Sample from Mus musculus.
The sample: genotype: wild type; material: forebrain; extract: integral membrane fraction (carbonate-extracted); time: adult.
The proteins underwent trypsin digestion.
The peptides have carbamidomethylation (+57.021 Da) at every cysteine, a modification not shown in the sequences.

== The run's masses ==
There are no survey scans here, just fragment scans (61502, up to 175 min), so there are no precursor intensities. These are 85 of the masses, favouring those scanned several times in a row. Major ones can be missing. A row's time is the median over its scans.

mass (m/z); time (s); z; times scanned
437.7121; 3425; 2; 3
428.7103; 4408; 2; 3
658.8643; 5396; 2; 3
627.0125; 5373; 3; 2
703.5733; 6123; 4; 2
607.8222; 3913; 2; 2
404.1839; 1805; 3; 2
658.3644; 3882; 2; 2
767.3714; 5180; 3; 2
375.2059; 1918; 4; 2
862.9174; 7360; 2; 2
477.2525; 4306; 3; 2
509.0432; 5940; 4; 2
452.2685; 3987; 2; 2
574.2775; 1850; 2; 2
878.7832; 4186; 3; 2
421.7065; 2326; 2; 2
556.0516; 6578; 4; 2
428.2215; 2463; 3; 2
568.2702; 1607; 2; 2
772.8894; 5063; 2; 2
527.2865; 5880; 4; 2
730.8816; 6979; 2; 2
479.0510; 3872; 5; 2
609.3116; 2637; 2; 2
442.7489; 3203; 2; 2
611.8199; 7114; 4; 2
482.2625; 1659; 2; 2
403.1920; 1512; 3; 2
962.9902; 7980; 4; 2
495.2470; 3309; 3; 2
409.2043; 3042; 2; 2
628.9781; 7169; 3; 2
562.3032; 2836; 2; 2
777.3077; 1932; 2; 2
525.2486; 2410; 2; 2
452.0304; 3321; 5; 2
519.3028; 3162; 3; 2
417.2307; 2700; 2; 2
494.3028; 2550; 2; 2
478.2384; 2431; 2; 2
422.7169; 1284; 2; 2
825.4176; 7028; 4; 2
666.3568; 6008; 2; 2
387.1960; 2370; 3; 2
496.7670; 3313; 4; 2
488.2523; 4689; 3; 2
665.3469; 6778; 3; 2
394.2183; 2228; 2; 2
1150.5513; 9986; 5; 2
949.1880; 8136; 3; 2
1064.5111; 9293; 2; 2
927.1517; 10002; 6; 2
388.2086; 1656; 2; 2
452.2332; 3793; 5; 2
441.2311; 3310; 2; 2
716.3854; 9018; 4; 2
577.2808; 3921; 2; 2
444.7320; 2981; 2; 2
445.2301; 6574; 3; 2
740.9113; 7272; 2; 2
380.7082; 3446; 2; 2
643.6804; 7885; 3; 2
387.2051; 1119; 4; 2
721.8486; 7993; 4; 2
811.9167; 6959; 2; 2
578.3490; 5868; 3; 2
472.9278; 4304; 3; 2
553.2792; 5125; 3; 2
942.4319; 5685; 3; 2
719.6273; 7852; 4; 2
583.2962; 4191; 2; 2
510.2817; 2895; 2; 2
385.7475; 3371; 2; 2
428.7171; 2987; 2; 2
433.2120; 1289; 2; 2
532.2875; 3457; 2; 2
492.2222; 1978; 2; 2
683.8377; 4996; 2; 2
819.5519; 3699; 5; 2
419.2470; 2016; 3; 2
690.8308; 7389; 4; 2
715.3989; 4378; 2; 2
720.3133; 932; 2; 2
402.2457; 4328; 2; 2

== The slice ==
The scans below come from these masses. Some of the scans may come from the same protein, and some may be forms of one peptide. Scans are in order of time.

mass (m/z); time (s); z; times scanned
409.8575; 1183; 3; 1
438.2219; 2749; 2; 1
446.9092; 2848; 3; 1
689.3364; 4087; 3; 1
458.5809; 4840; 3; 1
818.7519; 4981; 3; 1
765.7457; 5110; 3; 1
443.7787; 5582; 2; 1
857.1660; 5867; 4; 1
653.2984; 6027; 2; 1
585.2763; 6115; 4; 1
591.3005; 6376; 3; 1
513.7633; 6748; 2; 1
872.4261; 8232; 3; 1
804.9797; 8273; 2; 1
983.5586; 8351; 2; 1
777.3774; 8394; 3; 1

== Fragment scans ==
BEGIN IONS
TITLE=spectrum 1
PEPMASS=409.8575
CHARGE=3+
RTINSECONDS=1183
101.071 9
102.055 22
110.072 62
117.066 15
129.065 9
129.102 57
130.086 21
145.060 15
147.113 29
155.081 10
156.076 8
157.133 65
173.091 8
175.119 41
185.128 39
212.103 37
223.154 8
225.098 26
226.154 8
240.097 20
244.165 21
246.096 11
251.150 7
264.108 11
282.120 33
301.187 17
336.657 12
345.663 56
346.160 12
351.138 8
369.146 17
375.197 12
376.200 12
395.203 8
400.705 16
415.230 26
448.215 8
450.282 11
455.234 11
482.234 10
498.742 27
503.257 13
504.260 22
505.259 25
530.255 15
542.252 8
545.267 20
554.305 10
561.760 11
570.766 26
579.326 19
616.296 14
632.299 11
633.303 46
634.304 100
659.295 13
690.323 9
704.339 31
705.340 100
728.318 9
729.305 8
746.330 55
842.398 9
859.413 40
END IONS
Putative IDs:
1) SGSHLSEDNGPK (prob. 0.99)
Source protein: Isoform 2 of Disks large-associated protein 4 (Dlgap4, B1AZP2-2)
Peaks accounted for: 102.055 = E immonium | 110.072 = H immonium | 117.066 = a2 | 129.102 = y1-H2O | 130.086 = y1-NH3 | 145.060 = b2 | 147.113 = y1 | 226.154 = y2-H2O | 244.165 = y2 | 264.108 = internal GSH-H2O | 282.120 = internal GSH | 301.187 = y3 | 351.138 = b4-H2O | 395.203 = internal GSHL | 415.230 = y4 | 482.234 = b5 | 498.742 = y9++ | 530.255 = y5 | 542.252 = y10++ | 561.760 = y11-H2O++ | 570.766 = y11++ | 659.295 = y6 | 728.318 = y7-H2O | 729.305 = y7-NH3 | 746.330 = y7 | 859.413 = y8

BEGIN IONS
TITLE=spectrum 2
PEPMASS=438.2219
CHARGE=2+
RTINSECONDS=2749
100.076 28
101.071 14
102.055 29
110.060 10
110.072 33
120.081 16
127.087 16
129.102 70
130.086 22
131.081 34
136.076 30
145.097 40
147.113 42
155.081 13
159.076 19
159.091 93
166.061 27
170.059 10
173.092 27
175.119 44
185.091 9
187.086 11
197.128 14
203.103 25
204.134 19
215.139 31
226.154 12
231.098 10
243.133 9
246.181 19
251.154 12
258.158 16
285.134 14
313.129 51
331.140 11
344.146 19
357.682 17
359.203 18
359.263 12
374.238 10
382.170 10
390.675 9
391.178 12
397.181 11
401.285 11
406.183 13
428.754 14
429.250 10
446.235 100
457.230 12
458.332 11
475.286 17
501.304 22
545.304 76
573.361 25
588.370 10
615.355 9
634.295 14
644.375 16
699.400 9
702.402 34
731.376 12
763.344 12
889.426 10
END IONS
Putative IDs:
1) GSWVSPSR (prob. 0.99)
Source protein: Transmembrane protein 121B (Tmem121b, Q99MX7)
Peaks accounted for: 159.091 = W immonium | 175.119 = y1 | 313.129 = b3-H2O | 331.140 = b3 | 357.682 = y6-NH3++ | 359.203 = y3 | 446.235 = y4 | 545.304 = y5 | 731.376 = y6

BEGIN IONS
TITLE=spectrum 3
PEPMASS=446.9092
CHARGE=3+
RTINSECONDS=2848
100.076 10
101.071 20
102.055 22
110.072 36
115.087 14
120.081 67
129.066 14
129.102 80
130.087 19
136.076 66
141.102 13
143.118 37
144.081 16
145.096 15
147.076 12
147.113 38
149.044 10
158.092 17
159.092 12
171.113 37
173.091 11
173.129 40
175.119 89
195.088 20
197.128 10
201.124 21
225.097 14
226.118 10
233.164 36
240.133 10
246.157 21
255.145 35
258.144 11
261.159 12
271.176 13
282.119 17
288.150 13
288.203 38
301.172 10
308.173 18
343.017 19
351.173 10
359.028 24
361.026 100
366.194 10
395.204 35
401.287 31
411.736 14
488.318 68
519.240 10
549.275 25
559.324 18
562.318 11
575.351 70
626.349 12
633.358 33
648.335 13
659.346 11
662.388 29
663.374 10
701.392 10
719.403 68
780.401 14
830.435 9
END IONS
Putative IDs:
1) LGHSPQGSSSLLR (prob. 0.99)
Source protein: Ephrin type-B receptor 6 (Ephb6, O08644)
Peaks accounted for: 101.071 = Q immonium | 110.072 = H immonium | 143.118 = a2 | 158.092 = y1-NH3 | 171.113 = b2 | 175.119 = y1 | 271.176 = y2-NH3 | 282.119 = internal GHS | 288.203 = y2 | 308.173 = b3 | 395.204 = b4 | 401.287 = y3 | 488.318 = y4 | 575.351 = y5 | 662.388 = y6 | 701.392 = y7-H2O | 719.403 = y7 | 830.435 = y8-NH3

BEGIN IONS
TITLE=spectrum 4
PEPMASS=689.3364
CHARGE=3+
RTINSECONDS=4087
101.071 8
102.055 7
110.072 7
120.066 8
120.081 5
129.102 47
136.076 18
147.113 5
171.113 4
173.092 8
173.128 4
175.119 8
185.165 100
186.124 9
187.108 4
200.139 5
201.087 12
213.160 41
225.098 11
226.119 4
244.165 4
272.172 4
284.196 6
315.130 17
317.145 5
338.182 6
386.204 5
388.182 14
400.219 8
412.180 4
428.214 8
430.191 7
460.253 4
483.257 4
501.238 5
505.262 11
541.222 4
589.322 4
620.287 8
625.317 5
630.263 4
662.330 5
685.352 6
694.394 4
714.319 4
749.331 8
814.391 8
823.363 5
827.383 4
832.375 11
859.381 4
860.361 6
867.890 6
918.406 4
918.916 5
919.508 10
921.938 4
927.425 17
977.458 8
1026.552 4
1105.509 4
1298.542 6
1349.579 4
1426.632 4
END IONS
Putative IDs:
1) LVAENLKEEYQEDGKEAT (prob. 0.99)
Source protein: Anoctamin-10 (Ano10, Q8BH79)
Peaks accounted for: 101.071 = Q immonium | 102.055 = y1-H2O | 120.066 = y1 | 136.076 = Y immonium | 171.113 = internal VA | 173.092 = y2-H2O | 185.165 = a2 | 186.124 = internal GK | 201.087 = internal AE | 213.160 = b2 | 284.196 = b3 | 315.130 = internal AEN | 386.204 = internal GKEA | 428.214 = internal AENL | 430.191 = y8-H2O++ | 505.262 = y5 | 620.287 = y6 | 749.331 = y7 | 827.383 = y14++ | 859.381 = y8-H2O | 860.361 = y8-NH3 | 918.916 = y16-NH3++ | 927.425 = y16++ | 1026.552 = b9 | 1298.542 = y11 | 1426.632 = y12

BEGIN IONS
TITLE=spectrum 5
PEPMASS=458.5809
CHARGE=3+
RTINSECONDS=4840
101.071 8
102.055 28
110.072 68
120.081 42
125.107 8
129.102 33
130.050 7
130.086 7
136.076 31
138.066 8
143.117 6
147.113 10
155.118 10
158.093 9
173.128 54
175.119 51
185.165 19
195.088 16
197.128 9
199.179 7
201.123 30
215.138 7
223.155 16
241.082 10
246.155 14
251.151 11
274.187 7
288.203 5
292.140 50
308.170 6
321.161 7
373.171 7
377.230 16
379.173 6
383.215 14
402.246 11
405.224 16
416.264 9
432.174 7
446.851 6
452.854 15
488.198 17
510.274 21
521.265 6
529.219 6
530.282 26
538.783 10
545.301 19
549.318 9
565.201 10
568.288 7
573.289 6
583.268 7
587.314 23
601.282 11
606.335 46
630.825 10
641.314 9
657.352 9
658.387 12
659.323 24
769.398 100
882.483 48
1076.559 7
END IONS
Putative IDs:
1) LSPGHIYGFQVR (prob. 0.99)
Source protein: Ephrin type-B receptor 6 (Ephb6, O08644)
Peaks accounted for: 101.071 = Q immonium | 110.072 = H immonium | 120.081 = F immonium | 136.076 = Y immonium | 158.093 = y1-NH3 | 173.128 = a2 | 175.119 = y1 | 195.088 = internal GH | 201.123 = b2 | 223.155 = internal HI-CO | 251.151 = internal HI | 274.187 = y2 | 292.140 = internal PGH | 308.170 = internal GHI | 379.173 = internal SPGH | 402.246 = y3 | 405.224 = internal PGHI | 510.274 = y8++ | 538.783 = y9++ | 549.318 = y4 | 568.288 = internal PGHIY | 587.314 = y10++ | 606.335 = y5 | 630.825 = y11++ | 769.398 = y6 | 882.483 = y7 | 1076.559 = y9

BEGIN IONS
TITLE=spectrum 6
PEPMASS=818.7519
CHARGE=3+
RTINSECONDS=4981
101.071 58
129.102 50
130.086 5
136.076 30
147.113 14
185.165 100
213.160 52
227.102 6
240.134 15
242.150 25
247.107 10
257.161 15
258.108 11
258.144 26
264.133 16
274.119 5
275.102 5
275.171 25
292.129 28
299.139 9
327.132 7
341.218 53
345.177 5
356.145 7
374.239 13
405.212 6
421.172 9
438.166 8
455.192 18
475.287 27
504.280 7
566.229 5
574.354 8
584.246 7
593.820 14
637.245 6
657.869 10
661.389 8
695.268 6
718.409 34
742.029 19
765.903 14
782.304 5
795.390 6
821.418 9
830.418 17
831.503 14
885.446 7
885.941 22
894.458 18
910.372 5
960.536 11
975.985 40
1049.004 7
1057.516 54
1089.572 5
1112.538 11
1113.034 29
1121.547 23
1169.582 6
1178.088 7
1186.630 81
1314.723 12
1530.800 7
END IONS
Putative IDs:
1) VLQYYQESEKPEELGSVTVQK (prob. 0.99)
Source protein: Mitochondrial carrier homolog 2 (Mtch2, Q791V5)
Peaks accounted for: 101.071 = Q immonium | 129.102 = y1-H2O | 130.086 = y1-NH3 | 136.076 = Y immonium | 147.113 = y1 | 185.165 = a2 | 213.160 = b2 | 227.102 = internal PE | 242.150 = internal LQ | 257.161 = y2-H2O | 258.108 = internal QE | 258.144 = y2-NH3 | 264.133 = internal QY-CO | 275.171 = y2 | 292.129 = internal QY | 299.139 = internal YY-CO | 327.132 = internal YY | 341.218 = b3 | 345.177 = internal SEK | 356.145 = internal PEE | 374.239 = y3 | 405.212 = internal LQY | 421.172 = internal YQE | 455.192 = internal QYY | 475.287 = y4 | 504.280 = b4 | 574.354 = y5 | 593.820 = y11++ | 657.869 = y12++ | 661.389 = y6 | 718.409 = y7 | 765.903 = y14++ | 821.418 = y15-H2O++ | 830.418 = y15++ | 885.446 = y16-H2O++ | 885.941 = y16-NH3++ | 894.458 = y16++ | 960.536 = y9 | 975.985 = y17++ | 1049.004 = y18-NH3++ | 1057.516 = y18++ | 1089.572 = y10 | 1112.538 = y19-H2O++ | 1113.034 = y19-NH3++ | 1121.547 = y19++ | 1178.088 = y20++ | 1186.630 = y11 | 1314.723 = y12 | 1530.800 = y14

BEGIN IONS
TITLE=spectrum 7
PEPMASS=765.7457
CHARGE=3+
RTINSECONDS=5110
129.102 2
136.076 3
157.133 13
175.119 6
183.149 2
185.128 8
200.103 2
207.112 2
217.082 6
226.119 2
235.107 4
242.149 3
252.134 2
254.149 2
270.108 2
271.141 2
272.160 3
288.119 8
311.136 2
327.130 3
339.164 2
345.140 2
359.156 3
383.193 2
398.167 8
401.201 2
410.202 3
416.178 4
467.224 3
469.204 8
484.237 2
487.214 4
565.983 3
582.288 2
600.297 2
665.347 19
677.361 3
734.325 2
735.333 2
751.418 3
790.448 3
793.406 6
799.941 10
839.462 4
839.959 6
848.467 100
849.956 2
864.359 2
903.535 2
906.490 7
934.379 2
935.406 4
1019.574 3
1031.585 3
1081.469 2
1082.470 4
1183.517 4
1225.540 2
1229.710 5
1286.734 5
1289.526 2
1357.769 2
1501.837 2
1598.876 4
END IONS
Putative IDs:
1) AISEAGAPPGSAGPLLLQPQQHR (prob. 0.99)
Source protein: Transmembrane protein 121B (Tmem121b, Q99MX7)
Peaks accounted for: 157.133 = a2 | 175.119 = y1 | 185.128 = b2 | 200.103 = internal AGA | 217.082 = internal SE | 226.119 = internal QP | 242.149 = internal LQ | 252.134 = internal PPG | 254.149 = b3-H2O | 270.108 = internal SEA-H2O | 272.160 = b3 | 288.119 = internal SEA | 339.164 = internal PPGS | 345.140 = internal SEAG | 383.193 = b4-H2O | 401.201 = b4 | 410.202 = internal PPGSA | 467.224 = internal PPGSAG | 582.288 = b7-H2O | 600.297 = b7 | 665.347 = y5 | 751.418 = y14++ | 793.406 = y6 | 799.941 = y15++ | 839.462 = y16-H2O++ | 839.959 = y16-NH3++ | 848.467 = y16++ | 906.490 = y7 | 1019.574 = y8 | 1229.710 = y10 | 1286.734 = y11 | 1357.769 = y12 | 1598.876 = y15

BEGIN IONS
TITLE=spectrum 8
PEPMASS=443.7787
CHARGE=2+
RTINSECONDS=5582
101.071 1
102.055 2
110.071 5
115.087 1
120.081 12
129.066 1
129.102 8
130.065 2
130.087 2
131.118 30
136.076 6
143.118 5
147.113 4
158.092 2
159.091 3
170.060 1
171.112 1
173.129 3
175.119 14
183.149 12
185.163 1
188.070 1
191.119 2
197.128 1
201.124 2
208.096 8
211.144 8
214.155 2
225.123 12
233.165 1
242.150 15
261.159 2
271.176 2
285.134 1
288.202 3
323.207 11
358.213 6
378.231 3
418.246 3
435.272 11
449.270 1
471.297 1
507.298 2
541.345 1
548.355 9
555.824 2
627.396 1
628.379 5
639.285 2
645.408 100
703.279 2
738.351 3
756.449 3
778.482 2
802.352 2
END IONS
Putative IDs:
1) LQPLFLR (prob. 0.99)
Source protein: Transmembrane protein 121B (Tmem121b, Q99MX7)
Peaks accounted for: 101.071 = Q immonium | 120.081 = F immonium | 158.092 = y1-NH3 | 175.119 = y1 | 183.149 = internal PL-CO | 211.144 = internal PL | 214.155 = a2 | 225.123 = b2-NH3 | 233.165 = internal LF-CO | 242.150 = b2 | 261.159 = internal LF | 271.176 = y2-NH3 | 288.202 = y2 | 323.207 = y5++ | 358.213 = internal PLF | 418.246 = y3-NH3 | 435.272 = y3 | 471.297 = internal PLFL | 548.355 = y4 | 628.379 = y5-NH3 | 645.408 = y5

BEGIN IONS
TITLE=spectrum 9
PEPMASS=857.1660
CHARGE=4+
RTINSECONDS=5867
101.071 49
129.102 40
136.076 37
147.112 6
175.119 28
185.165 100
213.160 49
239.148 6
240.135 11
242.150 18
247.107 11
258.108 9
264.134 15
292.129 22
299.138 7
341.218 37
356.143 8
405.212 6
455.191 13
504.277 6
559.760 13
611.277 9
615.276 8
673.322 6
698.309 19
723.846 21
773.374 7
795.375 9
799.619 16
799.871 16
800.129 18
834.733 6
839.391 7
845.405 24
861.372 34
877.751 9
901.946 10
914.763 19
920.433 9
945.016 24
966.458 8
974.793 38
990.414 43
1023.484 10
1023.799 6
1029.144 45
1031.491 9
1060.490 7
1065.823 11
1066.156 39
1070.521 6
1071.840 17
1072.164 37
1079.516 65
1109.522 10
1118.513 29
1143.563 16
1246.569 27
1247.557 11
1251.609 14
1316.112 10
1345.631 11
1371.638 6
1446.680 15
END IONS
Against scan 6, this peptide measures about 971.40 Da heavier. Recurring here: that scan's b2, b3 and b4. Shifted by that mass, divided by the ion's charge: scan 6's y1 to 1118.513 (y9 here), y2 to 1246.569 (y10 here), y3 to 1345.631 (y11 here), y4 to 1446.680 (y12 here), y11++ to 1079.516 (y19++ here).
Putative IDs:
1) VLQYYQESEKPEELGSVTVQKEYSSSFDR (prob. 0.99)
Source protein: Mitochondrial carrier homolog 2 (Mtch2, Q791V5)
Peaks accounted for: 101.071 = Q immonium | 136.076 = Y immonium | 175.119 = y1 | 185.165 = a2 | 213.160 = b2 | 242.150 = internal LQ | 258.108 = internal QE | 264.134 = internal QY-CO | 292.129 = internal QY | 341.218 = b3 | 356.143 = internal PEE | 405.212 = internal LQY | 455.191 = internal QYY | 504.277 = b4 | 559.760 = y9++ | 611.277 = y5 | 615.276 = y10-NH3++ | 673.322 = y11++ | 698.309 = y6 | 723.846 = y12++ | 773.374 = y13++ | 834.733 = y22+++ | 845.405 = y15++ | 861.372 = y7 | 877.751 = y23+++ | 901.946 = y16++ | 920.433 = y24+++ | 966.458 = y17++ | 974.793 = y25+++ | 990.414 = y8 | 1029.144 = y26+++ | 1070.521 = y19-H2O++ | 1071.840 = y27+++ | 1079.516 = y19++ | 1109.522 = y28+++ | 1118.513 = y9 | 1143.563 = y20++ | 1246.569 = y10 | 1251.609 = y22++ | 1316.112 = y23++ | 1345.631 = y11 | 1371.638 = y24-NH3++ | 1446.680 = y12

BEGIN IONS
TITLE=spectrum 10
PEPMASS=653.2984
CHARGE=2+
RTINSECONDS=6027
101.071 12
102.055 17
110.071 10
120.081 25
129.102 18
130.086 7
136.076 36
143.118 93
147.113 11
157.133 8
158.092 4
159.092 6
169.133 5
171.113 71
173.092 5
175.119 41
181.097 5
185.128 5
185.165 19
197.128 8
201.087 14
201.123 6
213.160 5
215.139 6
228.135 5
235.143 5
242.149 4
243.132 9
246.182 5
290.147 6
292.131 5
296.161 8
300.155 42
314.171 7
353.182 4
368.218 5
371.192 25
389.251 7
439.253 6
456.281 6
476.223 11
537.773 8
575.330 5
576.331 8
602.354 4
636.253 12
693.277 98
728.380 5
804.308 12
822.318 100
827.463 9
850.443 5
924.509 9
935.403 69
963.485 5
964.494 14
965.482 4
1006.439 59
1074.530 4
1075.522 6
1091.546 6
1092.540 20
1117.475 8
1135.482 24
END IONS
Putative IDs:
1) GLEALEGCWDR (prob. 0.99)
Source protein: Transmembrane protein 121B (Tmem121b, Q99MX7)
Peaks accounted for: 102.055 = E immonium | 143.118 = a2 | 157.133 = internal AL-CO | 158.092 = y1-NH3 | 159.092 = W immonium | 171.113 = b2 | 173.092 = internal EA-CO | 175.119 = y1 | 185.128 = internal AL | 201.087 = internal EA | 215.139 = internal LE-CO | 243.132 = internal LE | 290.147 = y2 | 296.161 = internal LEA-H2O | 300.155 = b3 | 314.171 = internal LEA | 353.182 = b4-H2O | 371.192 = b4 | 476.223 = y3 | 636.253 = y4 | 693.277 = y5 | 804.308 = y6-H2O | 822.318 = y6 | 935.403 = y7 | 1006.439 = y8 | 1117.475 = y9-H2O | 1135.482 = y9

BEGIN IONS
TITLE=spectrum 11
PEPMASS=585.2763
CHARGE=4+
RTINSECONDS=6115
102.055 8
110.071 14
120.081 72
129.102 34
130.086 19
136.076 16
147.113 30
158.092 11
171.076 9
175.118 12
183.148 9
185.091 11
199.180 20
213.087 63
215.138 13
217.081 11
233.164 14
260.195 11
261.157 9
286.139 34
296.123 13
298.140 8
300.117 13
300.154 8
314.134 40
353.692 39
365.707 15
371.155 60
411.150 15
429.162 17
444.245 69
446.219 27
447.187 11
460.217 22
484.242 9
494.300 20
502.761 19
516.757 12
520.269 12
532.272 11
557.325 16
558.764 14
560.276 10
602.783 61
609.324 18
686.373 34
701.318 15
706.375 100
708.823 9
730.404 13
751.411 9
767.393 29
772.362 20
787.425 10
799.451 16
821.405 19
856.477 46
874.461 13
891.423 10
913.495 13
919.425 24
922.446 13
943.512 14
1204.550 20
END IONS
Putative IDs:
1) GRKDEDAFLGDPDTDPDSFLK (prob. 0.99)
Source protein: Glutathione hydrolase 7 (Ggt7, Q99JP7)
Peaks accounted for: 102.055 = E immonium | 120.081 = F immonium | 129.102 = y1-H2O | 130.086 = y1-NH3 | 147.113 = y1 | 260.195 = y2 | 286.139 = internal LGD | 296.123 = internal PDT-H2O | 300.117 = internal PDS | 314.134 = internal PDT | 353.692 = y6++ | 429.162 = internal DPDT | 447.187 = internal PDSF | 460.217 = b8++ | 494.300 = y4 | 516.757 = b9++ | 558.764 = y10-H2O++ | 602.783 = b11++ | 609.324 = y5 | 701.318 = b6 | 706.375 = y6 | 708.823 = b13++ | 772.362 = b7 | 821.405 = y7 | 919.425 = b8 | 922.446 = y8 | 1204.550 = b11

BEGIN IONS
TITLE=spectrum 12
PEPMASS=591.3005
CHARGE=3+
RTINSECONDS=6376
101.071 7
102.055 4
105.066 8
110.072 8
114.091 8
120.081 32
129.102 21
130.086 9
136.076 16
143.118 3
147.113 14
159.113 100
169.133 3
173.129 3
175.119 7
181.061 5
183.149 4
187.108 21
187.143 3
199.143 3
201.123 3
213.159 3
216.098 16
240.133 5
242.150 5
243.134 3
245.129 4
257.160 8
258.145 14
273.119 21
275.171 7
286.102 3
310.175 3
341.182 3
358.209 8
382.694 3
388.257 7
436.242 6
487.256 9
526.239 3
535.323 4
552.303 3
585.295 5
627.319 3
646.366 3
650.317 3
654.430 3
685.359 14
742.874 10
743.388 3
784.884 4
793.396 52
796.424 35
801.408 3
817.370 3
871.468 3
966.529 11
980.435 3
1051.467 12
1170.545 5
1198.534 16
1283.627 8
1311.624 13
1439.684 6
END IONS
Putative IDs:
1) SVTDSIRDEYAFLQK (prob. 0.99)
Source protein: Dynamin-1-like protein (Dnm1l, Q8K1M6)
Peaks accounted for: 101.071 = Q immonium | 102.055 = E immonium | 120.081 = F immonium | 129.102 = y1-H2O | 130.086 = y1-NH3 | 136.076 = Y immonium | 147.113 = y1 | 159.113 = a2 | 173.129 = internal VT-CO | 187.108 = b2 | 201.123 = internal VT | 242.150 = internal LQ | 257.160 = y2-H2O | 258.145 = y2-NH3 | 275.171 = y2 | 388.257 = y3 | 535.323 = y4 | 585.295 = y9++ | 685.359 = y11++ | 742.874 = y12++ | 784.884 = y13-NH3++ | 793.396 = y13++

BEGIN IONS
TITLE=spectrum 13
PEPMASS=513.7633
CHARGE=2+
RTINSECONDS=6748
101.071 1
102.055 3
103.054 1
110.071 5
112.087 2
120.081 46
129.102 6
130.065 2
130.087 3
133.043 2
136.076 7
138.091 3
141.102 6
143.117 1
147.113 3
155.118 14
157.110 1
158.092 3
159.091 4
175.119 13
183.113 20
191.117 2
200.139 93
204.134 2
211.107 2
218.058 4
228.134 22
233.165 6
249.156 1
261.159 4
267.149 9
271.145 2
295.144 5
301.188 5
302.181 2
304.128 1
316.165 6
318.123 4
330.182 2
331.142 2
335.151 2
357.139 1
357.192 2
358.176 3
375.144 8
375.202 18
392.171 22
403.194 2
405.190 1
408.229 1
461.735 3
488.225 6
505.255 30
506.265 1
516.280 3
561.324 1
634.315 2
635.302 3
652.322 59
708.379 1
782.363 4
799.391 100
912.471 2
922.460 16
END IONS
Putative IDs:
1) NLFFLGCR (prob. 0.99)
Source protein: Transmembrane protein 121B (Tmem121b, Q99MX7)
Peaks accounted for: 112.087 = R-NH3 immonium | 120.081 = F immonium | 133.043 = C(cam) immonium | 157.110 = y1-H2O | 158.092 = y1-NH3 | 175.119 = y1 | 200.139 = a2 | 211.107 = b2-NH3 | 218.058 = internal GC | 228.134 = b2 | 233.165 = internal LF-CO | 261.159 = internal LF | 267.149 = internal FF-CO | 295.144 = internal FF | 318.123 = y2-NH3 | 331.142 = internal LGC | 335.151 = y2 | 357.192 = b3-H2O | 358.176 = b3-NH3 | 375.144 = y3-NH3 | 375.202 = b3 | 392.171 = y3 | 408.229 = internal LFF | 488.225 = y4-NH3 | 505.255 = y4 | 635.302 = y5-NH3 | 652.322 = y5 | 782.363 = y6-NH3 | 799.391 = y6 | 912.471 = y7

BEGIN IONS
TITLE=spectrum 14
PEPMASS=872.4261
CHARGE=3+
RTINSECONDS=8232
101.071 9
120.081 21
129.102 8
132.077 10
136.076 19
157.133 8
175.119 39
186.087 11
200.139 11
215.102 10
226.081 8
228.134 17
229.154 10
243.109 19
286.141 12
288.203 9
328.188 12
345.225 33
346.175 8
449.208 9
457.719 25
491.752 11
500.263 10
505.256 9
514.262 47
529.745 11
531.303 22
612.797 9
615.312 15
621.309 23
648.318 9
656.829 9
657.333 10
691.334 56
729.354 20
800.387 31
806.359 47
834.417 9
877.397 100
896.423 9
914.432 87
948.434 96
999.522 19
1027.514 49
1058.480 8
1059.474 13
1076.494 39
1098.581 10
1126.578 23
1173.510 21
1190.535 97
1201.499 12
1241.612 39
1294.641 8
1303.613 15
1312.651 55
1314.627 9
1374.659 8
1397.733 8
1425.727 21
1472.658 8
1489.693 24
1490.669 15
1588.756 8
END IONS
Putative IDs:
1) ERESLNANIVDAINQAADCWGIR (prob. 0.99)
Source protein: Stomatin-like protein 2, mitochondrial (Stoml2, Q99JB2)
Peaks accounted for: 101.071 = Q immonium | 175.119 = y1 | 186.087 = internal NA | 200.139 = internal LN-CO | 215.102 = internal VD | 228.134 = internal LN | 243.109 = internal NQ | 286.141 = internal VDA | 288.203 = y2 | 328.188 = internal IVD | 345.225 = y3 | 346.175 = y5++ | 449.208 = b8-NH3++ | 457.719 = b8++ | 505.256 = b9-H2O++ | 514.262 = b9++ | 529.745 = y9-H2O++ | 531.303 = y4 | 612.797 = b11-NH3++ | 615.312 = b5 | 621.309 = b11++ | 648.318 = b12-NH3++ | 656.829 = b12++ | 657.333 = b12++ M+1 | 691.334 = y5 | 729.354 = b6 | 800.387 = b7 | 806.359 = y6 | 834.417 = b15++ | 877.397 = y7 | 896.423 = b8-H2O | 914.432 = b8 | 948.434 = y8 | 999.522 = a9 | 1027.514 = b9 | 1058.480 = y9-H2O | 1059.474 = y9-NH3 | 1076.494 = y9 | 1126.578 = b10 | 1173.510 = y10-NH3 | 1190.535 = y10 | 1241.612 = b11 | 1294.641 = b12-H2O | 1303.613 = y11 | 1312.651 = b12 | 1374.659 = y12 | 1397.733 = a13 | 1425.727 = b13 | 1472.658 = y13-NH3 | 1489.693 = y13 | 1588.756 = y14

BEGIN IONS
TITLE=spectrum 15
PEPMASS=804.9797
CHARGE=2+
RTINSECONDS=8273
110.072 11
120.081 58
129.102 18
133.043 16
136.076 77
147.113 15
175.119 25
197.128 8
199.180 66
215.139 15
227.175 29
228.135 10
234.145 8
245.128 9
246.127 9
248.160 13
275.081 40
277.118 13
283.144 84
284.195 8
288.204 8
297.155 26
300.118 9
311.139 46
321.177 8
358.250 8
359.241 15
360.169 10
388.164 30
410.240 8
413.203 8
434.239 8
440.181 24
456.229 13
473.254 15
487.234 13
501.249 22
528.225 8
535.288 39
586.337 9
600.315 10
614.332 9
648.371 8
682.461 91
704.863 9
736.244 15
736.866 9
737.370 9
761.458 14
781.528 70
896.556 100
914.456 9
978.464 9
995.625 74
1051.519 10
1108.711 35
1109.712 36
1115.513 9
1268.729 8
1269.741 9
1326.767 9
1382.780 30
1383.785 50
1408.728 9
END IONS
Putative IDs:
1) LLGGCLVDVPLLALR (prob. 0.99)
Source protein: Transmembrane protein 121B (Tmem121b, Q99MX7)
Peaks accounted for: 133.043 = C(cam) immonium | 175.119 = y1 | 199.180 = a2 | 227.175 = b2 | 228.135 = internal LGG | 275.081 = internal GGC | 284.195 = b3 | 288.204 = y2 | 359.241 = y3 | 388.164 = internal LGGC | 473.254 = a5 | 501.249 = b5 | 586.337 = a6 | 614.332 = b6 | 682.461 = y6 | 781.528 = y7 | 896.556 = y8 | 995.625 = y9 | 1108.711 = y10 | 1109.712 = y10 M+1 | 1268.729 = y11 | 1269.741 = y11 M+1 | 1382.780 = y13 | 1383.785 = y13 M+1
Probable second peptide in the scan: YFEITSEAPFLHYLSM(ox)FSSK, charge 3, m/z 805.05; its peaks: 147.113 = y1 | 234.145 = y2 | 311.139 = b2 | 321.177 = y3 | 440.181 = b3 | 978.464 = y8 | 1115.513 = y9

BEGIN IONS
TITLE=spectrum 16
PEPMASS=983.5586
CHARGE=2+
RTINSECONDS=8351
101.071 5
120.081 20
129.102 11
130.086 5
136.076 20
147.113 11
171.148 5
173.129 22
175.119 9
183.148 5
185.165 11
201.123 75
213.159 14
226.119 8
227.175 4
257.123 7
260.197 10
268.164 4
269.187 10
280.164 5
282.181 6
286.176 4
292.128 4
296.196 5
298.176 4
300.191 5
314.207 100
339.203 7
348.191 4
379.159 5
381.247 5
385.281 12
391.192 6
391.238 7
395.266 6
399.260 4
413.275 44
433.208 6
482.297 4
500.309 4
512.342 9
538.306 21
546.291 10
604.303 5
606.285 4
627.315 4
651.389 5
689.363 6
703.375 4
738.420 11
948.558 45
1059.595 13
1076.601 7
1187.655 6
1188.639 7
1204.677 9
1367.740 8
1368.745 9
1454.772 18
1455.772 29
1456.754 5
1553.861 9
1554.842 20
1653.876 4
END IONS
Putative IDs:
1) SLLVVSYQQPLSIFMLK (prob. 0.99)
Source protein: Transmembrane protein 121B (Tmem121b, Q99MX7)
Peaks accounted for: 101.071 = Q immonium | 120.081 = F immonium | 129.102 = y1-H2O | 130.086 = y1-NH3 | 136.076 = Y immonium | 147.113 = y1 | 173.129 = a2 | 185.165 = internal LV-CO | 201.123 = b2 | 213.159 = internal LV | 226.119 = internal QP | 227.175 = internal LL | 257.123 = internal QQ | 260.197 = y2 | 268.164 = internal VVS-H2O | 280.164 = internal PLS-H2O | 286.176 = internal VVS | 292.128 = internal YQ | 296.196 = b3-H2O | 298.176 = internal PLS | 314.207 = b3 | 339.203 = internal QPL | 348.191 = internal SIF | 379.159 = internal SYQ | 385.281 = a4 | 391.238 = y3 | 395.266 = b4-H2O | 399.260 = internal LVVS | 413.275 = b4 | 512.342 = b5 | 538.306 = y4 | 651.389 = y5 | 738.420 = y6 | 948.558 = y8 | 1059.595 = y9-NH3 | 1187.655 = y10-NH3 | 1204.677 = y10 | 1367.740 = y11 | 1368.745 = y11 M+1 | 1454.772 = y12 | 1455.772 = y12 M+1

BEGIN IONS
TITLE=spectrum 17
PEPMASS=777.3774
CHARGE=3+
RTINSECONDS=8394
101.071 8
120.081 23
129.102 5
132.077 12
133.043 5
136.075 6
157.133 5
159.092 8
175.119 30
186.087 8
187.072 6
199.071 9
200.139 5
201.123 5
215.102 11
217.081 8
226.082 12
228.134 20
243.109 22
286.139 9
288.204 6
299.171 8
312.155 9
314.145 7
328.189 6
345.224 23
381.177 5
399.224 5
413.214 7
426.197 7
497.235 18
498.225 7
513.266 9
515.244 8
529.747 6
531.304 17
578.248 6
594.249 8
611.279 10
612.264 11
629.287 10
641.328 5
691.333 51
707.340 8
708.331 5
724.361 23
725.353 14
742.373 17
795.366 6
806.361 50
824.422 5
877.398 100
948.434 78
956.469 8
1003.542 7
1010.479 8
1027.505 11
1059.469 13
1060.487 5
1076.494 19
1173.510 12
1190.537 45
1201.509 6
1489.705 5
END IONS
Relative to scan 14, the neutral mass is about 285.15 Da lighter. Recurring here: that scan's y3, y4, y5, y6, y7, y8, y9 and y10. Moved by the same mass: that scan's b7 to 515.244 (b5 here), b8 to 629.287 (b6 here), b9 to 742.373 (b7 here), b11 to 956.469 (b9 here), b12 to 1027.505 (b10 here).
Putative IDs:
1) ESLNANIVDAINQAADCWGIR (prob. 0.99)
Source protein: Stomatin-like protein 2, mitochondrial (Stoml2, Q99JB2)
Peaks accounted for: 101.071 = Q immonium | 133.043 = C(cam) immonium | 159.092 = W immonium | 175.119 = y1 | 186.087 = internal NA | 187.072 = internal DA | 199.071 = b2-H2O | 200.139 = internal LN-CO | 201.123 = internal SL | 215.102 = internal VD | 217.081 = b2 | 228.134 = internal LN | 243.109 = internal NQ | 286.139 = internal VDA | 288.204 = y2 | 299.171 = internal LNA | 312.155 = b3-H2O | 314.145 = internal NQA | 328.189 = internal IVD | 345.224 = y3 | 399.224 = internal IVDA | 413.214 = internal LNAN | 426.197 = b4-H2O | 497.235 = b5-H2O | 515.244 = b5 | 529.747 = y9-H2O++ | 531.304 = y4 | 611.279 = b6-H2O | 612.264 = b6-NH3 | 629.287 = b6 | 691.333 = y5 | 724.361 = b7-H2O | 725.353 = b7-NH3 | 742.373 = b7 | 806.361 = y6 | 824.422 = b8-NH3 | 877.398 = y7 | 948.434 = y8 | 956.469 = b9 | 1010.479 = b10-NH3 | 1027.505 = b10 | 1059.469 = y9-NH3 | 1076.494 = y9 | 1173.510 = y10-NH3 | 1190.537 = y10

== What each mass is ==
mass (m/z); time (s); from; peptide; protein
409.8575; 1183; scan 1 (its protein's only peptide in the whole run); SGSHLSEDNGPK; Dlgap4 (rests on one peptide)
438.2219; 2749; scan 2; GSWVSPSR; Tmem121b
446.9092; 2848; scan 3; LGHSPQGSSSLLR; Ephb6
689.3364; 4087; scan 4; LVAENLKEEYQEDGKEAT; Ano10
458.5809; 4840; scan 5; LSPGHIYGFQVR; Ephb6
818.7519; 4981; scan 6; VLQYYQESEKPEELGSVTVQK; Mtch2
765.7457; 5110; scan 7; AISEAGAPPGSAGPLLLQPQQHR; Tmem121b
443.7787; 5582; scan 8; LQPLFLR; Tmem121b
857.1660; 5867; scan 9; VLQYYQESEKPEELGSVTVQKEYSSSFDR; Mtch2
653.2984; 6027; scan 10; GLEALEGCWDR; Tmem121b
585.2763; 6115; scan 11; GRKDEDAFLGDPDTDPDSFLK; Ggt7
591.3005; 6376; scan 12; SVTDSIRDEYAFLQK; Dnm1l
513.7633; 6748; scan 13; NLFFLGCR; Tmem121b
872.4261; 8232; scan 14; ERESLNANIVDAINQAADCWGIR; Stoml2
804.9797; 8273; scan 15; LLGGCLVDVPLLALR; Tmem121b
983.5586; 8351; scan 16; SLLVVSYQQPLSIFMLK; Tmem121b
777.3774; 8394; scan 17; ESLNANIVDAINQAADCWGIR; Stoml2

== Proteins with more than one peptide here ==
- Scans 2, 7, 8, 10, 13, 15 and 16: 7 peptides of Transmembrane protein 121B (Tmem121b, Q99MX7). These scans cover residues 27-33, 365-387 and 466-524 of its 572 residues.
- Scans 3 and 5: 2 peptides of Ephrin type-B receptor 6 (Ephb6, O08644). These scans cover residues 543-554 and 807-819 of its 1014 residues.
- Scans 6 and 9: 2 peptides of Mitochondrial carrier homolog 2 (Mtch2, Q791V5). These scans cover residues 91-119 of its 303 residues.
- Scans 14 and 17: 2 peptides of Stomatin-like protein 2, mitochondrial (Stoml2, Q99JB2). These scans cover residues 149-171 of its 353 residues.